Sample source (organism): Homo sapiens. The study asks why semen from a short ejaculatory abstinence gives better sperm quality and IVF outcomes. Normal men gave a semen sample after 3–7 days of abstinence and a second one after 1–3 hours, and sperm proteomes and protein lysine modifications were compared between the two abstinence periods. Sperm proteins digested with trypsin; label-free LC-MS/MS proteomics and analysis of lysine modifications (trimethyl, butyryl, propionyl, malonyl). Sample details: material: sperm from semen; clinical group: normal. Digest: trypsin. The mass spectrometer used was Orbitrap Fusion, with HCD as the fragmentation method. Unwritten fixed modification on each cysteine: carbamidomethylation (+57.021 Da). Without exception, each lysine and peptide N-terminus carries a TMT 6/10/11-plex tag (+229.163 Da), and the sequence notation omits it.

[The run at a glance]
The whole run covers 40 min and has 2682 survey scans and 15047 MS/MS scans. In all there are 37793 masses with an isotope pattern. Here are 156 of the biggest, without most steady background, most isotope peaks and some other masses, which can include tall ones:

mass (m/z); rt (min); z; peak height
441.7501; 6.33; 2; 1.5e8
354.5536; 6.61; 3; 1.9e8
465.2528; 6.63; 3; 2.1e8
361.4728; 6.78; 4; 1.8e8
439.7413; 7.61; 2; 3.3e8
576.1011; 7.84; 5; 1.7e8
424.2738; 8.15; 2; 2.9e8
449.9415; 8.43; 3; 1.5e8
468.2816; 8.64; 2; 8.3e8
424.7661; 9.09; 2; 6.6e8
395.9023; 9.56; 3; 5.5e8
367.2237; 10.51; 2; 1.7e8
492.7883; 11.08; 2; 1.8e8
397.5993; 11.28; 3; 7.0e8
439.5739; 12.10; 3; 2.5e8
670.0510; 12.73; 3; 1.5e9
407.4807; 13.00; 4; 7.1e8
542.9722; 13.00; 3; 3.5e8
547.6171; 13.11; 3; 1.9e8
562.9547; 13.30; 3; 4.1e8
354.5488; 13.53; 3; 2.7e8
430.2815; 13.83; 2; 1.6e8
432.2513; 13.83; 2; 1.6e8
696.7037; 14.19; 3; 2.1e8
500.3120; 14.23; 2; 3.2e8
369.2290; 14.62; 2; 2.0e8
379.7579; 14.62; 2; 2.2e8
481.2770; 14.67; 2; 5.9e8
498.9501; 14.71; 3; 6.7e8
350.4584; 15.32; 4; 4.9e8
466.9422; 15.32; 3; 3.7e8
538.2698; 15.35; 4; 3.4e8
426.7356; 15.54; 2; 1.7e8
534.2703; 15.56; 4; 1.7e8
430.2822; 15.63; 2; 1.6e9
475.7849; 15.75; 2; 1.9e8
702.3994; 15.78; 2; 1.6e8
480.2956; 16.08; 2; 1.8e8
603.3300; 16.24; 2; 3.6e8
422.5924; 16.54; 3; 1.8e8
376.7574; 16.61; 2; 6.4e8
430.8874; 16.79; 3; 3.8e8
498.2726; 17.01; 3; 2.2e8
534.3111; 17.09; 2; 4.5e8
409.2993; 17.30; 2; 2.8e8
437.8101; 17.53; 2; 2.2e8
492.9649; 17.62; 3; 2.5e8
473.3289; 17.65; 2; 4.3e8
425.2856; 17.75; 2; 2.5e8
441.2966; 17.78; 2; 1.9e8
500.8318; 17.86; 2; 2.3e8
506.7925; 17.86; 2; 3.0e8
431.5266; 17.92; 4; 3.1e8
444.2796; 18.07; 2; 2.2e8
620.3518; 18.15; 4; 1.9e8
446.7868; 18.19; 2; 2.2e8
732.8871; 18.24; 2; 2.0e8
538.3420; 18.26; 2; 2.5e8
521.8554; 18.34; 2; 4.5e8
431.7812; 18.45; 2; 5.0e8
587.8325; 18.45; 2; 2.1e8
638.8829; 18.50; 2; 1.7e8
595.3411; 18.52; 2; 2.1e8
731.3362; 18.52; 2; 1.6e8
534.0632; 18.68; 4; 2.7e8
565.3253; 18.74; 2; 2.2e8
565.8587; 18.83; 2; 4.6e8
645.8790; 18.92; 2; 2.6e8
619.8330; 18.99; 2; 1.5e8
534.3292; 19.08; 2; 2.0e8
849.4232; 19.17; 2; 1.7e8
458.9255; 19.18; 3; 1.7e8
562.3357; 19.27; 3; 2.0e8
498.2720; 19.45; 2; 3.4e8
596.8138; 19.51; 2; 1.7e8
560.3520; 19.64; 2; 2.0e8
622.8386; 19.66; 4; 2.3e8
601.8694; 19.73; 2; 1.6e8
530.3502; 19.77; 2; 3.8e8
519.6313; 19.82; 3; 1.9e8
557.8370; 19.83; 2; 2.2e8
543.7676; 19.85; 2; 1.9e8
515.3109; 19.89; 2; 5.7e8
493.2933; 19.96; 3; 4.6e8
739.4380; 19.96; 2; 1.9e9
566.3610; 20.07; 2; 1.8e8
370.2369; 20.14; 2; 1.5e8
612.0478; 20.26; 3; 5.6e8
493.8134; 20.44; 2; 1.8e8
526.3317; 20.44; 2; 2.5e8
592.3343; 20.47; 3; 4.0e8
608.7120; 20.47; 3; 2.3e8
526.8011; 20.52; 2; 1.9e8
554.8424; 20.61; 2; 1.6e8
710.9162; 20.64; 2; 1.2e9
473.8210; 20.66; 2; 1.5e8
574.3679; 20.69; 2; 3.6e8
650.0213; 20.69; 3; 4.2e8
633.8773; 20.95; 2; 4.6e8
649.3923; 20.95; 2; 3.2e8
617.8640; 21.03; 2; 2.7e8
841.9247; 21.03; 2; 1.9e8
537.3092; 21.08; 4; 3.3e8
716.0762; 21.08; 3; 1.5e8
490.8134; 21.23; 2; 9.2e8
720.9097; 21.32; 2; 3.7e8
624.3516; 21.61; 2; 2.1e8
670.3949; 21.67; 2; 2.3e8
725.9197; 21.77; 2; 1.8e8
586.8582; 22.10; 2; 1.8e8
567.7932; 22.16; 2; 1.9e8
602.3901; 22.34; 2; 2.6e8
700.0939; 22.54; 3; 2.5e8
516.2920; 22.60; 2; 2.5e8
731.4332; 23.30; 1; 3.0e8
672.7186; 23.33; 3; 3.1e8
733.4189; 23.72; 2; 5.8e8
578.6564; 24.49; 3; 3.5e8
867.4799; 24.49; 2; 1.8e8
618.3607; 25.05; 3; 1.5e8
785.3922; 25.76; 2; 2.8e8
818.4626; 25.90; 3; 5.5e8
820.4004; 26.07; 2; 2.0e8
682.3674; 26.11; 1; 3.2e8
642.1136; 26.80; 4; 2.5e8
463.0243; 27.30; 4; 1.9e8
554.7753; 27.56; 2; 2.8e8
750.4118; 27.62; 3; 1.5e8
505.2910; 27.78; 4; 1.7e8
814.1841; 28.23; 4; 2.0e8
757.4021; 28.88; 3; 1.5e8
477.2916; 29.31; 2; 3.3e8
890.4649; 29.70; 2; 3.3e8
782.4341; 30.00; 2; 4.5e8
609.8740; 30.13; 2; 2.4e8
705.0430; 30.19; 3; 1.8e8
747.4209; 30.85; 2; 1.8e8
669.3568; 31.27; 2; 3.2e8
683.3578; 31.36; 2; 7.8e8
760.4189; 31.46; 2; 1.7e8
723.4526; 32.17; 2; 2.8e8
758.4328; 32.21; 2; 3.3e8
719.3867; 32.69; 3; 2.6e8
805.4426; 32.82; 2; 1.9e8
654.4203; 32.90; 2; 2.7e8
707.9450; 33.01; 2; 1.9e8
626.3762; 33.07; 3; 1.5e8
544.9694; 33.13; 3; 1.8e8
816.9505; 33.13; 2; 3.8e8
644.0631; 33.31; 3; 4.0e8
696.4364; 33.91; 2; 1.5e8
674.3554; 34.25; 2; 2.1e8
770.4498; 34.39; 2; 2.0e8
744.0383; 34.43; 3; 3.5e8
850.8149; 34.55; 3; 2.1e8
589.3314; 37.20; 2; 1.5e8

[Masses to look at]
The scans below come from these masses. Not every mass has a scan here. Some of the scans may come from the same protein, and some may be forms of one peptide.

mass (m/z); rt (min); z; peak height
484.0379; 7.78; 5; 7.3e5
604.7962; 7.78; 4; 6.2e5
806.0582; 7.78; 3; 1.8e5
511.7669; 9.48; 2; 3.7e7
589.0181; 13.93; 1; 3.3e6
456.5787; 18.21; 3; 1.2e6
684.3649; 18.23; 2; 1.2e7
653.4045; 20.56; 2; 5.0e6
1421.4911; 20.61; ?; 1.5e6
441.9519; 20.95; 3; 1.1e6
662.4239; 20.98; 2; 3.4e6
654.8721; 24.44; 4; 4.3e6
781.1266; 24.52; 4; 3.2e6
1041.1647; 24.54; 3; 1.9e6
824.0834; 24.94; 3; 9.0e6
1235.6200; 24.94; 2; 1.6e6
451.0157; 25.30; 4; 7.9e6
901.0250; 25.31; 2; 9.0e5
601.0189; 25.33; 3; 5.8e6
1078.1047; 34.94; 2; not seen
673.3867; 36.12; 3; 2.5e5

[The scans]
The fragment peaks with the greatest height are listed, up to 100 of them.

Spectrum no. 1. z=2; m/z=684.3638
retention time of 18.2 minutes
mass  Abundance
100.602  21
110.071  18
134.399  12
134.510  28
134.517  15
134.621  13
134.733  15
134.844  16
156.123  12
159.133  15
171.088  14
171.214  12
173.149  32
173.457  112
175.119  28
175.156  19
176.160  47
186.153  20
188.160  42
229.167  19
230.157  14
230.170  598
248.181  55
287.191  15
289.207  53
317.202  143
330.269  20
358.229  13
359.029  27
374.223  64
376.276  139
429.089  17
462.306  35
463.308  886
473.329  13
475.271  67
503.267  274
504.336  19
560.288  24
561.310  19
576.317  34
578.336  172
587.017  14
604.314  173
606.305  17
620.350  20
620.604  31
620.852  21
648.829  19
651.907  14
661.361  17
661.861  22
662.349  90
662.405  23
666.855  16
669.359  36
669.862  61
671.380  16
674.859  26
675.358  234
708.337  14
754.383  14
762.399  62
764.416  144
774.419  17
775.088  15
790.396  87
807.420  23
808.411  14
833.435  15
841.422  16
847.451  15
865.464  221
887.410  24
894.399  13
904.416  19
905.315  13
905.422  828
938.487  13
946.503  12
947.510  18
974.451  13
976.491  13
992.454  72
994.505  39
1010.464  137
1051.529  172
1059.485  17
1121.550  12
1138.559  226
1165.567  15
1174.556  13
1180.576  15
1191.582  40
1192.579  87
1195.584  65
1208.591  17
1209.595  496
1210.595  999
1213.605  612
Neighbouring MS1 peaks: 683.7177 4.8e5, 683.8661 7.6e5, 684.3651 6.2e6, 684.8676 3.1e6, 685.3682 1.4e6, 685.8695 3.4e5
Annotated peaks: y1 +K (376.28), y2 +S (463.31), y3 +D (578.34), y4 +W (764.42), y5 +T (865.46), y6 +E (994.51), y7 +G (1051.53), b1 +S (317.20), b2 +G (374.22), b3 +E (503.27), b4 +T (604.31), b5 +W (790.40), b6 +D (905.42), b7 +S (992.45), y3-NH3 (561.31), y5-H2O (847.45), y6-H2O (976.49), b6-H2O (887.41), b7-H2O (974.45), a1 (289.21), a3 (475.27), a4 (576.32), a5 (762.40), parent-H2O 2+ (675.36), cleaved tag (230.17)
Sequence: SGETWDSK, probability 0.99

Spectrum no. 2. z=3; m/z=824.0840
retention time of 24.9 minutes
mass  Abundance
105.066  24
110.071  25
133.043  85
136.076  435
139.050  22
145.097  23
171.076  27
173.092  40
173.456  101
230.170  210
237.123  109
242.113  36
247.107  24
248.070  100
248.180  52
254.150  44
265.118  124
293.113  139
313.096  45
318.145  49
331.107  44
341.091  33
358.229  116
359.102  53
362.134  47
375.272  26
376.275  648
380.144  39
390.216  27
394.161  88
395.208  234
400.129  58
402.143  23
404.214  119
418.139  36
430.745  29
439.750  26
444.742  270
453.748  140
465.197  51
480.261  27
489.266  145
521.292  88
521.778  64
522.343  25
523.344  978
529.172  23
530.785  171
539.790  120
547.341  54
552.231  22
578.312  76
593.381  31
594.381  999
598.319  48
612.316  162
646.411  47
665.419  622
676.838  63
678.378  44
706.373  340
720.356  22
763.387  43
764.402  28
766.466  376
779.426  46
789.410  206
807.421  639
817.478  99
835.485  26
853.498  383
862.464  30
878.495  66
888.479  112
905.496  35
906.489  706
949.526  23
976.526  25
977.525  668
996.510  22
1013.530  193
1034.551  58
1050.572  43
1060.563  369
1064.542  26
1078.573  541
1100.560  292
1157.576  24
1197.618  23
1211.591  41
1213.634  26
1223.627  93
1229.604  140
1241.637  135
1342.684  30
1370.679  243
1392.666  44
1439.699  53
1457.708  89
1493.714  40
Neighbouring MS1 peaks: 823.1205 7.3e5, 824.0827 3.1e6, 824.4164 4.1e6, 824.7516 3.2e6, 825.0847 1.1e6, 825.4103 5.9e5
Annotated peaks: y1 +K (376.28), y2 +F (523.34), y3 +A (594.38), y4 +A (665.42), y5 +T (766.47), y6 +S (853.50), y7 +C (1013.53), y8 +S (1100.56), y9 +E (1229.60), y10 +Y (1392.67), y11 +T (1493.71), b1 +Q (358.23), b2 +Y (521.29), b3 +G (578.31), b4 +Q (706.37), b5 +T (807.42), b6 +V (906.49), b7 +A (977.53), b8 +T (1078.57), b9 +Y (1241.64), b10 +E (1370.68), b11 +S (1457.71), y6-H2O (835.49), y7-NH3 (996.51), y9-H2O (1211.59), b5-H2O (789.41), b6-H2O (888.48), b8-H2O (1060.56), b9-H2O (1223.63), b11-H2O (1439.70), a4 (678.38), a5 (779.43), a6 (878.50), a7 (949.53), a8 (1050.57), a9 (1213.63), a10 (1342.68), internal AT-CO (145.10), internal AT (173.09), internal TY-CO (237.12), internal TY-H2O (247.11), internal SC (248.07), internal TY (265.12), internal YE (293.11), internal YES-H2O (362.13), internal YES (380.14), internal TYE (394.16), internal ATYE (465.20), immonium C(cam) (133.04), immonium Y (136.08), cleaved tag (230.17)
Sequence: QYGQTVATYESCSTAAFK, probability 0.99

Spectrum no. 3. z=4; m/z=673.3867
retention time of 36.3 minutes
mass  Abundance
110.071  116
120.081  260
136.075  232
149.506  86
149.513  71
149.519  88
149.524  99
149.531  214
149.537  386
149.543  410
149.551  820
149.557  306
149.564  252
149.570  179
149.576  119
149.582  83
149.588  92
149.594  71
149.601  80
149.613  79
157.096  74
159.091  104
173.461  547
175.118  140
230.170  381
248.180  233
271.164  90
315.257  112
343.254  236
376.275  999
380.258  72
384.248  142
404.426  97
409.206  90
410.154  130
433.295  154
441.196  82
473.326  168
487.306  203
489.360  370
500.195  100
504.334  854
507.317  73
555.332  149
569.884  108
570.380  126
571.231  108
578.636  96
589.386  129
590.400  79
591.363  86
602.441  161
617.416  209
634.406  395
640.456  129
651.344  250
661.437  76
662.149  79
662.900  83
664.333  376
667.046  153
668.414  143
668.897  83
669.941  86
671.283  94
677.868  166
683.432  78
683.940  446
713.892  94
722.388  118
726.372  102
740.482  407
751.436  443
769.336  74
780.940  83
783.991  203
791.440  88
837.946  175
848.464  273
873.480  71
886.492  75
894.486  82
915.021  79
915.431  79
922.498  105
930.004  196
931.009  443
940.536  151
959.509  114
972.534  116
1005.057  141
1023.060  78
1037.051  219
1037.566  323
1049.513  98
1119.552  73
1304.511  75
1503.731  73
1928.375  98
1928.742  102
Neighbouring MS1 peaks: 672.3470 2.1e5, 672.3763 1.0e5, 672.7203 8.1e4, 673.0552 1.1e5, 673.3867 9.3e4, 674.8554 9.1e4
Annotated peaks: y1 +K (376.28), y2 +Q (504.33), y3 +I (617.42), b1 +L (343.25), b3 +PD (555.33), b4 +L (668.41), b6 2+ +IK (569.88), b7 2+ +E (634.41), b8 2+ +V (683.94), b9 2+ +L (740.48), b10 2+ +S (783.99), b12 2+ +M[Oxidation]D (915.02), b13 2+ +D (972.53), b14 2+ +E (1037.05), y2-NH3 (487.31), a1 (315.26), cleaved tag (230.17)
Sequence: LPDLIKEVLSM[Oxidation]DDEIQK as its M+1 isotope, probability 0.99

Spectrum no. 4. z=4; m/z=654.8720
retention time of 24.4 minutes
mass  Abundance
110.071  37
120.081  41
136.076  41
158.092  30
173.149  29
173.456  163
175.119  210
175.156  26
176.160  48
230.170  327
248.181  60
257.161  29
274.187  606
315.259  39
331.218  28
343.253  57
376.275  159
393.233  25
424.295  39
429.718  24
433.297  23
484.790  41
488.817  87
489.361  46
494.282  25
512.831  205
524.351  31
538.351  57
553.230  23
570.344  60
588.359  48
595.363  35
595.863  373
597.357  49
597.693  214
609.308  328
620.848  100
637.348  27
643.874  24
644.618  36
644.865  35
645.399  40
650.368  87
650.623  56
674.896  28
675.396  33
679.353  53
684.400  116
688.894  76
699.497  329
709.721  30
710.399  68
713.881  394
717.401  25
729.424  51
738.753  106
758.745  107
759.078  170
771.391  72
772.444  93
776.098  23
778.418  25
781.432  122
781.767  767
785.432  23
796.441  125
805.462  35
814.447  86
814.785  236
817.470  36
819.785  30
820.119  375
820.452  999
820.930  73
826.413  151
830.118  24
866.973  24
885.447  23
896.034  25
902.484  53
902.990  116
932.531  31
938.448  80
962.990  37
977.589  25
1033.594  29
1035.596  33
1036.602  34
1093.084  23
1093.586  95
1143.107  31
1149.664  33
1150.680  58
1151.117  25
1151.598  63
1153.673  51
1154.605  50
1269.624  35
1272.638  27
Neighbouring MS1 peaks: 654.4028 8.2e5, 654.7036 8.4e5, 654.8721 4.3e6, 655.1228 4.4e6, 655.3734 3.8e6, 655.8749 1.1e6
Annotated peaks: y1 +R (175.12), y2 +V (274.19), y6 (826.41), y8 2+ +GK (620.85), y10 2+ +GE (713.88), y11 2+ +D (771.39), y12 2+ +V (820.93), y13 2+ +E (885.45), y14 3+ +K (709.72), y15 3+ +F (758.75), b1 +L (343.25), b3 2+ +FK (424.30), b4 2+ +E (488.82), b5 2+ +V (538.35), b6 2+ +D (595.86), b8 2+ +GE (688.89), b9 2+ +G (717.40), b10 2+ +K (896.03), b10 3+ (597.69), b12 3+ +PY (684.40), b13 3+ +Y (738.75), b14 3+ +E (781.77), b15 3+ +V (814.79), y1-NH3 (158.09), y2-NH3 (257.16), a1 (315.26), parent-H2O 4+ (650.37), internal PYYE (553.23), immonium F (120.08), immonium Y (136.08), cleaved tag (230.17), parent-H2O 4+ iso1 (650.62), y15 3+ iso1 (759.08)
Sequence: LFKEVDGEGKPYYEVR, probability 0.99

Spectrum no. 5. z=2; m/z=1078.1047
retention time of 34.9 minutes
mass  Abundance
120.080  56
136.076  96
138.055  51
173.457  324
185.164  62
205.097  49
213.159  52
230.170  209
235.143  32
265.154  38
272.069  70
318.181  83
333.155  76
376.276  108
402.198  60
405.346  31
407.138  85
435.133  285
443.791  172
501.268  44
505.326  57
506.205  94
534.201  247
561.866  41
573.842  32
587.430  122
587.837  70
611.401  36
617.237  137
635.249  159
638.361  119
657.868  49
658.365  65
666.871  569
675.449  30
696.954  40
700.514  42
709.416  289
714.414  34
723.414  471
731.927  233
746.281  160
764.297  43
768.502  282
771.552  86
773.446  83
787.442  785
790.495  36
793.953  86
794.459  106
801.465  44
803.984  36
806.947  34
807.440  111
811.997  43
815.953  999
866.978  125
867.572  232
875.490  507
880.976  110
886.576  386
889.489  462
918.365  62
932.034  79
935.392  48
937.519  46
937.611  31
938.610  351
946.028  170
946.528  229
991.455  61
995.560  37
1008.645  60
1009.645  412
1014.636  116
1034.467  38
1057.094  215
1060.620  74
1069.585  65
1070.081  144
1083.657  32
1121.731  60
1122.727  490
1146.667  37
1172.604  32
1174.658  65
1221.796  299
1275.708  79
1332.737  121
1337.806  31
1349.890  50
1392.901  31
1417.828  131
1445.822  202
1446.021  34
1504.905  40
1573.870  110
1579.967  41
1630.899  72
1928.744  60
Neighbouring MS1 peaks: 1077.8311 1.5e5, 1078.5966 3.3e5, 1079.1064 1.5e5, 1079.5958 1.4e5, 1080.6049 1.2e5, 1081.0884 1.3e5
Annotated peaks: y2 +VF (265.15), b1 +K (587.43), b2 +L (700.51), b3 +A (771.55), b4 +D (886.58), b5 +Q (1014.64), b6 +C (1174.66), b7 +T (1275.71), b7 2+ (638.36), b8 +G (1332.74), b8 2+ (666.87), b9 +L (1445.82), b9 2+ (723.41), b10 +Q (1573.87), b10 2+ (787.44), b11 +G (1630.90), b11 2+ (815.95), b12 2+ +F (889.49), b13 2+ +L (946.03), b14 2+ +V (995.56), b8-H2O 2+ (657.87), b9-H2O 2+ (714.41), b11-H2O 2+ (806.95), b11-NH3 2+ (807.44), b12-NH3 2+ (880.98), b13-NH3 2+ (937.52), a6 (1146.67), a9 (1417.83), parent-NH3 2+ (1069.59), internal LV-CO (185.16), internal GF (205.10), internal LV (213.16), internal GFL (318.18), internal QGF (333.16), immonium F (120.08), cleaved tag (230.17), b8-H2O 2+ iso1 (658.37), b13 2+ iso1 (946.53), parent-NH3 2+ iso1 (1070.08)
Sequence: KLADQCTGLQGFLVF, probability 0.99

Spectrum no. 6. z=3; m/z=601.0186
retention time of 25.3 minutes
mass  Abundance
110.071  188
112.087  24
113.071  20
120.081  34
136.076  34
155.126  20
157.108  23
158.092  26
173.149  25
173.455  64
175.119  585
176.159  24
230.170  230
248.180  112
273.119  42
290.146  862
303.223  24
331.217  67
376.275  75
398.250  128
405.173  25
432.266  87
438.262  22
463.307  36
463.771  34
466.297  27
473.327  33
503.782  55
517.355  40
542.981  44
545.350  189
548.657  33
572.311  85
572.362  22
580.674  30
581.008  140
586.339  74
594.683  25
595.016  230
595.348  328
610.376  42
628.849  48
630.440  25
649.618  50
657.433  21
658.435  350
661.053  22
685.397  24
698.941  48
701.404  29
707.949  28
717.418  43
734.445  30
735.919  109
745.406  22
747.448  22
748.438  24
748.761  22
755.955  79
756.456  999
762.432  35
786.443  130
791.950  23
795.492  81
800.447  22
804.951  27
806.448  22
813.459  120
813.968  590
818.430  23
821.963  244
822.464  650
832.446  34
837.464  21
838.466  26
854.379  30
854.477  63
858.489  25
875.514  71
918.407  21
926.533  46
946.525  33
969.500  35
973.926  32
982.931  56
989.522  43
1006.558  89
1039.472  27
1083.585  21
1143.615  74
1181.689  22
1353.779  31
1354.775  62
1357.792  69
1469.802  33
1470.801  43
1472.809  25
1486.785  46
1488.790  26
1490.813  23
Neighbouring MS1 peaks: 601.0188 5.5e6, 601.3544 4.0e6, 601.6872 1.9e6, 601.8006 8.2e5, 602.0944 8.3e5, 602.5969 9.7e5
Annotated peaks: y1 +R (175.12), y2 +D (290.15), y3 +D (405.17), y4 +K (762.43), y5 +L (875.51), y5 2+ (438.26), y6 +M (1006.56), y6 2+ (503.78), y7 +H (1143.62), y7 2+ (572.31), y8 2+ +L (628.85), y9 2+ +L (685.40), y10 2+ +T (735.92), b1 +T (331.22), b2 +T (432.27), b3 +L (545.35), b4 +L (658.44), b5 +H (795.49), b5 2+ (398.25), b6 +M (926.53), b6 2+ (463.77), b8 2+ +LK (698.94), b9 2+ +D (756.46), b10 2+ +D (813.97), y1-H2O (157.11), y1-NH3 (158.09), y2-NH3 (273.12), y4-NH3 (745.41), y5-NH3 (858.49), y6-NH3 (989.52), b9-H2O 2+ (747.45), a1 (303.22), a3 (517.36), a4 (630.44), parent-H2O 3+ (595.02), parent-NH3 3+ (595.35), internal LKDD (701.40), internal MLKD (717.42), immonium H (110.07), immonium R-NH3 (112.09), cleaved tag (230.17)
Sequence: TTLLHMLKDDR, probability 0.99

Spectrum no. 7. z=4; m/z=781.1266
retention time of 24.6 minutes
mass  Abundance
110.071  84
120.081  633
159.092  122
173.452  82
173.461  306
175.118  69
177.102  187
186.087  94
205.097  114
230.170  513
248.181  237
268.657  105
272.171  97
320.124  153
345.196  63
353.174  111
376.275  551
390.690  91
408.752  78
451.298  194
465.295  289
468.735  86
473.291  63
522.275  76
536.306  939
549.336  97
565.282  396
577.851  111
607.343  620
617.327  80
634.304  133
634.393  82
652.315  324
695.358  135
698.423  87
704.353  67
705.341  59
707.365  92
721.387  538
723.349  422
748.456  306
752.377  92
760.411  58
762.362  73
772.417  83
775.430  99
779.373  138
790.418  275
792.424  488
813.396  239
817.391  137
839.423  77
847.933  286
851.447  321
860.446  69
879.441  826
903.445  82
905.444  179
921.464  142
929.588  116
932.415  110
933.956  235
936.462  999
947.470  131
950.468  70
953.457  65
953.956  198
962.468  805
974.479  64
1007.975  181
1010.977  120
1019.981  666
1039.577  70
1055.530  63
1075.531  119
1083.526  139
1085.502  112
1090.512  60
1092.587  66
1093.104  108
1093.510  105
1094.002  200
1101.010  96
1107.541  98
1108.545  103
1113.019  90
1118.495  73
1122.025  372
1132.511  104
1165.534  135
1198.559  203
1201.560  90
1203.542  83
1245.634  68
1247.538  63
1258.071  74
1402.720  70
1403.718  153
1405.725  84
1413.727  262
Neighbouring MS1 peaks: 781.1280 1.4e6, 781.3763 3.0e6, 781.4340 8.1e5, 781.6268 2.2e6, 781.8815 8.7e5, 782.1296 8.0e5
Annotated peaks: y1 +K (376.28), y2 +C (536.31), y2 2+ (268.66), y3 +A (607.34), y4 +N (721.39), y5 +A (792.42), y6 +E (921.46), y7 +W (1107.54), y9 2+ +KD (790.42), y10 2+ +D (847.93), y11 2+ +N[Deamidated] (905.44), y12 2+ +G (933.96), y13 2+ +G (962.47), y14 2+ +D (1019.98), y15 2+ +F (1093.51), y16 2+ +G (1122.03), b3 +GYD (565.28), b4 +S (652.32), b5 +A (723.35), b7 +GV (879.44), b8 +G (936.46), b9 +F (1083.53), b10 +D (1198.56), b15 2+ (950.47), b16 2+ +D (1007.98), b17 2+ +W (1101.01), b18 2+ +E (1165.53), b20 2+ +AN (1258.07), y4-NH3 (704.35), y7-NH3 (1090.51), y10-NH3 2+ (839.42), y13-H2O 2+ (953.46), y13-NH3 2+ (953.96), y14-H2O 2+ (1010.98), y16-H2O 2+ (1113.02), b4-H2O (634.30), b5-H2O (705.34), b6-H2O (762.36), a5 (695.36), a7 (851.45), a9 (1055.53), internal GF-CO (177.10), internal AN (186.09), internal GF (205.10), internal GFD (320.12), internal DK (473.29), immonium F (120.08), immonium W (159.09), cleaved tag (230.17), y15 2+ iso1 (1094.00), y7 iso1 (1108.55)
Sequence: GYDSAGVGFDGGN[Deamidated]DKDWEANACK, probability 0.98

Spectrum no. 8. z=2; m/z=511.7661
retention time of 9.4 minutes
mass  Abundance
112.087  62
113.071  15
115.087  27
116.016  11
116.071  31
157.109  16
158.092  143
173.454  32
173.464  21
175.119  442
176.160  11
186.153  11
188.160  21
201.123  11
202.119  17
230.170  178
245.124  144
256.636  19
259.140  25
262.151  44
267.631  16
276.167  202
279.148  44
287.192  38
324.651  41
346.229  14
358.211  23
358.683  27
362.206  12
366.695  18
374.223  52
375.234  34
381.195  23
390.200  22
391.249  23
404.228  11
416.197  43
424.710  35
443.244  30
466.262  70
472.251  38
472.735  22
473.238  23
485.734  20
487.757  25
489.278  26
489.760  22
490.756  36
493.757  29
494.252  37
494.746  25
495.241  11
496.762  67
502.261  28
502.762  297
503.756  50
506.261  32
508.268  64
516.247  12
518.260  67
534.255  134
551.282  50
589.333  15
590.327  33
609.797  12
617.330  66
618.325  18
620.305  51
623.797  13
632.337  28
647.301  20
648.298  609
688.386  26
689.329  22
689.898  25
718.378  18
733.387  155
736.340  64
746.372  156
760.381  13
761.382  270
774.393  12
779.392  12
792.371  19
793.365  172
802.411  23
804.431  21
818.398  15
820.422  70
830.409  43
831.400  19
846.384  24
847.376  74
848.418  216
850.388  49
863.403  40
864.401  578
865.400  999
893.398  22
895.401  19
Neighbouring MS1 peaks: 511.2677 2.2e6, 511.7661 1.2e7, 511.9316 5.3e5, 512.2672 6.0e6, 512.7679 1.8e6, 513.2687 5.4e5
Annotated peaks: y1 +R (175.12), y2 +S (262.15), y3 +L (375.23), y4 +N (489.28), y6 +SC (736.34), b1 +G (287.19), b2 +S (374.22), b3 +C (534.26), b4 +N (648.30), b5 +L (761.38), b6 +S (848.42), y1-H2O (157.11), y1-NH3 (158.09), y2-NH3 (245.12), y3-NH3 (358.21), y4-NH3 (472.25), b3-H2O (516.25), b6-H2O (830.41), a2 (346.23), a3 (506.26), a4 (620.31), a5 (733.39), a6 (820.42), parent-H2O 2+ (502.76), immonium R-NH3 (112.09), cleaved tag (230.17)
Sequence: GSCNLSR, probability 0.99
Probably mixed in: CGAVETR [z=2] - y2 (276.17), b3 (518.26), b4 (617.33), y6 (632.34), b5 (746.37)

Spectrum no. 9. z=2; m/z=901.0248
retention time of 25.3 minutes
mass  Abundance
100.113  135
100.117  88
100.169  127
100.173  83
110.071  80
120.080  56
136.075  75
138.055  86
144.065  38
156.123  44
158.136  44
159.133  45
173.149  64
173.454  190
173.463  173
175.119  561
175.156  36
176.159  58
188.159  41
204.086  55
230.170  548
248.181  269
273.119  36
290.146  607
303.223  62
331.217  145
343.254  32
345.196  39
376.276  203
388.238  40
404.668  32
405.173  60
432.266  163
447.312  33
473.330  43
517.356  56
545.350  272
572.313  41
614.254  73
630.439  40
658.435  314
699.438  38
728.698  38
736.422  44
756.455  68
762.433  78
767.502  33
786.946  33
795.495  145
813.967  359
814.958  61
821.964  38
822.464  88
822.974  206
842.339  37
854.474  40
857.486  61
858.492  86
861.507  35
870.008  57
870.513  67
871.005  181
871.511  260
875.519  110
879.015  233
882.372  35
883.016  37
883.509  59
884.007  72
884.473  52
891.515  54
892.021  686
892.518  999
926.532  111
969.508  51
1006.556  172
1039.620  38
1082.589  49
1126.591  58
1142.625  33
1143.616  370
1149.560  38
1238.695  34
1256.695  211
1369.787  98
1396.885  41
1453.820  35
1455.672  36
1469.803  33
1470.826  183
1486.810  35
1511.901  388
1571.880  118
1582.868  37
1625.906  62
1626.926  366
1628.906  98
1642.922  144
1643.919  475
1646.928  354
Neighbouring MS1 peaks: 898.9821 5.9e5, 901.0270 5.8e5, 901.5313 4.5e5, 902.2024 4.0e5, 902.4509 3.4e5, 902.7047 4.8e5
The same neutral mass as scan 6, in a different charge state and at about the same time. The peaks in common include that scan's y1, y2, y3, y4, y5, y6, y7 and y7 2+.
Annotated peaks: y1 +R (175.12), y2 +D (290.15), y3 +D (405.17), y4 +K (762.43), y5 +L (875.52), y6 +M (1006.56), y7 +H (1143.62), y7 2+ (572.31), y8 +L (1256.70), y9 +L (1369.79), y10 +T (1470.83), b1 +T (331.22), b2 +T (432.27), b3 +L (545.35), b4 +L (658.44), b5 +H (795.50), b6 +M (926.53), b7 +L (1039.62), b8 +K (1396.89), b9 +D (1511.90), b9 2+ (756.46), b10 +D (1626.93), b10 2+ (813.97), y2-NH3 (273.12), y5-NH3 (858.49), y7-NH3 (1126.59), y8-H2O (1238.70), y10-NH3 (1453.82), a1 (303.22), a3 (517.36), a4 (630.44), a5 (767.50), parent-H2O 2+ (892.02), parent-NH3 2+ (892.52), immonium H (110.07), cleaved tag (230.17)
Sequence: TTLLHMLKDDR, probability 0.99

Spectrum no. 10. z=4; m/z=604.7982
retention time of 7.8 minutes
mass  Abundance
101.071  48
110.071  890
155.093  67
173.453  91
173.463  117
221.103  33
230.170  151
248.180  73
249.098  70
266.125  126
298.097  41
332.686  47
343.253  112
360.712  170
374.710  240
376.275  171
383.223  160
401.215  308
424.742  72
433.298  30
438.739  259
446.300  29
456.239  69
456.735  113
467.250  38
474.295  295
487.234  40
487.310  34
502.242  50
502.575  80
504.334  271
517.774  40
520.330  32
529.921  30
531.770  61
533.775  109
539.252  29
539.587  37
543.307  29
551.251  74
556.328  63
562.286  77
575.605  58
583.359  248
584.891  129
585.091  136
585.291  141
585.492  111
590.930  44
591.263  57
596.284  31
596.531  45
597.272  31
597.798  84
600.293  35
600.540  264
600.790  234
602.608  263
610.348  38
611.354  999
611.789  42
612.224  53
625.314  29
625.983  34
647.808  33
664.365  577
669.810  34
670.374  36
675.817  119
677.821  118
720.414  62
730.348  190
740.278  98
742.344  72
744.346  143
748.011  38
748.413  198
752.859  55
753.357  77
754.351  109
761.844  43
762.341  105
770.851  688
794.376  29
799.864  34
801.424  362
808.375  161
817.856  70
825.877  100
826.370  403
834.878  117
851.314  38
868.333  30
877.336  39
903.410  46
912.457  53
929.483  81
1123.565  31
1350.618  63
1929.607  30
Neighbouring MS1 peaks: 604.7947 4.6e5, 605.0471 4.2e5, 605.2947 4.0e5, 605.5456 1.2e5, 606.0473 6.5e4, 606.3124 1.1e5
Annotated peaks: y1 +K (376.28), y2 +Q (504.33), y3 +C (664.37), y3 2+ (332.69), y4 +H (801.42), y4 2+ (401.22), y5 +Q (929.48), y6 2+ +H (533.78), y7 +G (1123.57), y7 2+ (562.29), y8 2+ +A (597.80), y9 2+ +C (677.82), y10 2+ +E (742.34), y11 2+ +G (770.85), y12 2+ +Q (834.88), y13 2+ +H (903.41), y13 3+ (602.61), b1 +L (343.25), b2 +M (474.30), b3 +H (611.35), b4 +H (748.41), b4 2+ (374.71), b5 2+ +Q (438.74), b6 2+ +G (467.25), b7 2+ +E (531.77), b8 2+ +C (611.79), b10 +AG (1350.62), b10 2+ (675.82), b11 2+ +H (744.35), b12 2+ +Q (808.38), b12 3+ (539.25), y2-NH3 (487.31), y5-NH3 (912.46), y5-NH3 2+ (456.74), y11-H2O 2+ (761.84), y11-NH3 2+ (762.34), y12-H2O 2+ (825.88), y12-NH3 2+ (826.37), b12-NH3 2+ (799.86), a2 (446.30), a3 (583.36), a4 (720.41), parent-H2O 4+ (600.29), parent-NH3 4+ (600.54), internal HQ (266.13), internal HC (298.10), immonium Q (101.07), immonium H (110.07), cleaved tag (230.17), b12 3+ iso1 (539.59), parent-NH3 4+ iso1 (600.79)
Sequence: LMHHQGECAGHQHCQK, probability 0.99

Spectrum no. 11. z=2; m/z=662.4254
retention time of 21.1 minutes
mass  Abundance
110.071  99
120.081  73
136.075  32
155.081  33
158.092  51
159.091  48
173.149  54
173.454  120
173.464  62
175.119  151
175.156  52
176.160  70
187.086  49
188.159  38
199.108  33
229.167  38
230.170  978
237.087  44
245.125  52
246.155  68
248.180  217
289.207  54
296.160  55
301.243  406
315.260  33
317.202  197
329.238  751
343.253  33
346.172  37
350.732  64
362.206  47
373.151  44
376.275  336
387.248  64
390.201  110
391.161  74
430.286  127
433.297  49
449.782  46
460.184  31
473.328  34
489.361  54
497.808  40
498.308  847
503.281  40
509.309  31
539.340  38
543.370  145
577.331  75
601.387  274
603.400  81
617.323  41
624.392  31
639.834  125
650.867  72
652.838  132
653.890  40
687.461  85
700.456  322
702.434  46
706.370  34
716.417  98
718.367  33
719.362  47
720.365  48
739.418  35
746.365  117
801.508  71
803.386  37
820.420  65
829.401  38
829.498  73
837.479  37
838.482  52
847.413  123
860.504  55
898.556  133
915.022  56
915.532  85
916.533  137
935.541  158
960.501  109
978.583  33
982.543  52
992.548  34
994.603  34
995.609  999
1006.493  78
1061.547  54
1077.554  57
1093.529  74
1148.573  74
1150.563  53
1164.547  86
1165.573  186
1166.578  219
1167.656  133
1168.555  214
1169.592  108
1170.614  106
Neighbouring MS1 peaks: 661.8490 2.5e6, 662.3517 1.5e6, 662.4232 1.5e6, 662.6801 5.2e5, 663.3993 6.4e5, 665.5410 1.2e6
Annotated peaks: y1 +K (376.28), y2 +L (489.36), y3 +N (603.40), y4 +P (700.46), y4 2+ (350.73), y5 +T (801.51), y6 +P (898.56), y6 2+ (449.78), y7 +P (995.61), y7 2+ (498.31), b1 +V (329.24), b4 +PPT (624.39), y7-NH3 (978.58), a1 (301.24), internal PPT (296.16), cleaved tag (230.17)
Sequence: VPPTPNLK, probability 0.99

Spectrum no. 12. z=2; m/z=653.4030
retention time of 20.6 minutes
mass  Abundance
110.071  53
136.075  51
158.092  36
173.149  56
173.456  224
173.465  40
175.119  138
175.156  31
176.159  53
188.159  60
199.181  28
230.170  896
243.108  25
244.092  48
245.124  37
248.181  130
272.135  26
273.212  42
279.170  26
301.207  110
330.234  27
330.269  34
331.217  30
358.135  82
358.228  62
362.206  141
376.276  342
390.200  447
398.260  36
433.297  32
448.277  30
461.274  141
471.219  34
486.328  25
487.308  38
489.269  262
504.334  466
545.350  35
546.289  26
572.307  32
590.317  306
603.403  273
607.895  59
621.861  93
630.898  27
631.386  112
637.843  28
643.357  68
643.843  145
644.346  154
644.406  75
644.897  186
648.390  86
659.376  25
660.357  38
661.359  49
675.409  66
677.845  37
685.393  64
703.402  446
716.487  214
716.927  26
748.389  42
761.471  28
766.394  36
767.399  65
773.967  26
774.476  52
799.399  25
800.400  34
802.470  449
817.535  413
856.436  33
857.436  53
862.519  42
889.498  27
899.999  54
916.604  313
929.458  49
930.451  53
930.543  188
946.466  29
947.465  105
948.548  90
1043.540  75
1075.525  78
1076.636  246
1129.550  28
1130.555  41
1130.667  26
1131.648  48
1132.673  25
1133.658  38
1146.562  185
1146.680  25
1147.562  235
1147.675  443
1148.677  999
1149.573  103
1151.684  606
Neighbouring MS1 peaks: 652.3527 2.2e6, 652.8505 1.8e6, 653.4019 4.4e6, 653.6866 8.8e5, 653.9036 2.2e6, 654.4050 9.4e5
Annotated peaks: y1 +K (376.28), y2 +Q (504.33), y3 +V (603.40), y4 +L (716.49), y5 +T (817.54), y6 +V (916.60), b1 +C (390.20), b2 +V (489.27), b3 +T (590.32), b4 +L (703.40), b5 +V (802.47), y2-H2O (486.33), y2-NH3 (487.31), b3-H2O (572.31), b4-H2O (685.39), a1 (362.21), a2 (461.27), a4 (675.41), a5 (774.48), cleaved tag (230.17)
Sequence: CVTLVQK, probability 0.99

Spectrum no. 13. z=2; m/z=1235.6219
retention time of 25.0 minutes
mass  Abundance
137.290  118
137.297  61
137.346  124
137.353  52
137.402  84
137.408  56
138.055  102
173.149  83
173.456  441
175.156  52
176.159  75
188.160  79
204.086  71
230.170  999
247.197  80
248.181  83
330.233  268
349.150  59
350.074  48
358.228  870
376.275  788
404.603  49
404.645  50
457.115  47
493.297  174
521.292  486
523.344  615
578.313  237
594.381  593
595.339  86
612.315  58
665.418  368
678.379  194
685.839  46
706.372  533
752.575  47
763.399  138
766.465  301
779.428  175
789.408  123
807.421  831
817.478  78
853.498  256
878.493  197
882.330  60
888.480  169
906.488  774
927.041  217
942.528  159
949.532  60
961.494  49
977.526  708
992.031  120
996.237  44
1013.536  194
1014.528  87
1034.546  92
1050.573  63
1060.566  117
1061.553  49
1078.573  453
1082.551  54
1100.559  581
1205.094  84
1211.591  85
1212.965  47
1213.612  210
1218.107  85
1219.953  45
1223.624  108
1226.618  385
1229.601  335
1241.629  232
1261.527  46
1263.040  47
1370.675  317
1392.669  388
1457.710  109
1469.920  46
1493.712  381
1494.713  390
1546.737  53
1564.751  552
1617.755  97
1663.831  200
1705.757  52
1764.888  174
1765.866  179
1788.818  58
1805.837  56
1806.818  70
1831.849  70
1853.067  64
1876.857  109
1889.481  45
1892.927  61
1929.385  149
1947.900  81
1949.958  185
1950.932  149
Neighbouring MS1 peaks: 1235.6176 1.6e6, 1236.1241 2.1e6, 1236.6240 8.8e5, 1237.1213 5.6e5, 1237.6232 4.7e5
The same neutral mass as scan 2, at another charge and at about the same time. Shared peaks include scan 2's y4, y5, y6, y7, y8, y9, y10 and y11.
Annotated peaks: y1 +K (376.28), y2 +F (523.34), y3 +A (594.38), y4 +A (665.42), y5 +T (766.47), y6 +S (853.50), y7 +C (1013.54), y8 +S (1100.56), y9 +E (1229.60), y10 +Y (1392.67), y11 +T (1493.71), y12 +A (1564.75), y13 +V (1663.83), y15 +QT (1892.93), y16 +G (1949.96), b1 +Q (358.23), b2 +Y (521.29), b3 +G (578.31), b4 +Q (706.37), b5 +T (807.42), b6 +V (906.49), b7 +A (977.53), b8 +T (1078.57), b9 +Y (1241.63), b10 +E (1370.68), b11 +S (1457.71), b12 +C (1617.76), b15 +STA (1876.86), b16 +A (1947.90), y8-H2O (1082.55), y9-H2O (1211.59), y12-H2O (1546.74), b5-H2O (789.41), b6-H2O (888.48), b8-H2O (1060.57), b8-NH3 (1061.55), b9-H2O (1223.62), a1 (330.23), a2 (493.30), a4 (678.38), a5 (779.43), a6 (878.49), a7 (949.53), a8 (1050.57), parent-H2O 2+ (1226.62), internal YGQ (349.15), cleaved tag (230.17), y11 iso1 (1494.71)
Sequence: QYGQTVATYESCSTAAFK, probability 0.99

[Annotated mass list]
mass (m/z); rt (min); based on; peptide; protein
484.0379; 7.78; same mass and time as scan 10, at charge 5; LMHHQGECAGHQHCQK; CAPZA3
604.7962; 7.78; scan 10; LMHHQGECAGHQHCQK; CAPZA3
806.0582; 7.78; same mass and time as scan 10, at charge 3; LMHHQGECAGHQHCQK; CAPZA3
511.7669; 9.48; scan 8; GSCNLSR; GFPT1
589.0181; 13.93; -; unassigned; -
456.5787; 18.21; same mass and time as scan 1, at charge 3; SGETWDSK; DPP3
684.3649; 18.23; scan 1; SGETWDSK; DPP3
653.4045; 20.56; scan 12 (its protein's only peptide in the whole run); CVTLVQK; TNPO2 (rests on one peptide)
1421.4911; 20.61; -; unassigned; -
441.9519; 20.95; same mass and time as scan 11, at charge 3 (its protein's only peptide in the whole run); VPPTPNLK; CRB3 (rests on one peptide)
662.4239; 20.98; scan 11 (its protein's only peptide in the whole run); VPPTPNLK; CRB3 (rests on one peptide)
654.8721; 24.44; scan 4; LFKEVDGEGKPYYEVR; DPP3
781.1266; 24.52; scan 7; GYDSAGVGFDGGN[Deamidated]DKDWEANACK; GFPT1
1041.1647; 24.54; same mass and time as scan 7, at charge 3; GYDSAGVGFDGGN[Deamidated]DKDWEANACK; GFPT1
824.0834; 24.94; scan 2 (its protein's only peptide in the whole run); QYGQTVATYESCSTAAFK; CPT2 (rests on one peptide)
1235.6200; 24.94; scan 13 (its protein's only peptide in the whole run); QYGQTVATYESCSTAAFK; CPT2 (rests on one peptide)
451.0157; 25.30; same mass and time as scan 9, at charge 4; TTLLHMLKDDR; SAR1A (or a close relative)
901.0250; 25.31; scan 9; TTLLHMLKDDR; SAR1A (or a close relative)
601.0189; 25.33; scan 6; TTLLHMLKDDR; SAR1A (or a close relative)
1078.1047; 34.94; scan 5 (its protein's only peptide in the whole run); KLADQCTGLQGFLVF; TUBA1A (or a close relative) (rests on one peptide)
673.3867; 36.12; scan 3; LPDLIKEVLSM[Oxidation]DDEIQK as its M+1 isotope; GFPT1

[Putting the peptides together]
- Scans 1 and 4: 2 peptides of Dipeptidyl peptidase 3 (DPP3, Q9NY33). These scans cover residues 200-215 and 491-498 of its 737 residues.
- Scans 3, 7 and 8: 3 peptides of Glutamine--fructose-6-phosphate aminotransferase [isomerizing] 1 (GFPT1, Q06210). These scans cover residues 34-56, 252-258 and 531-547 of its 699 residues.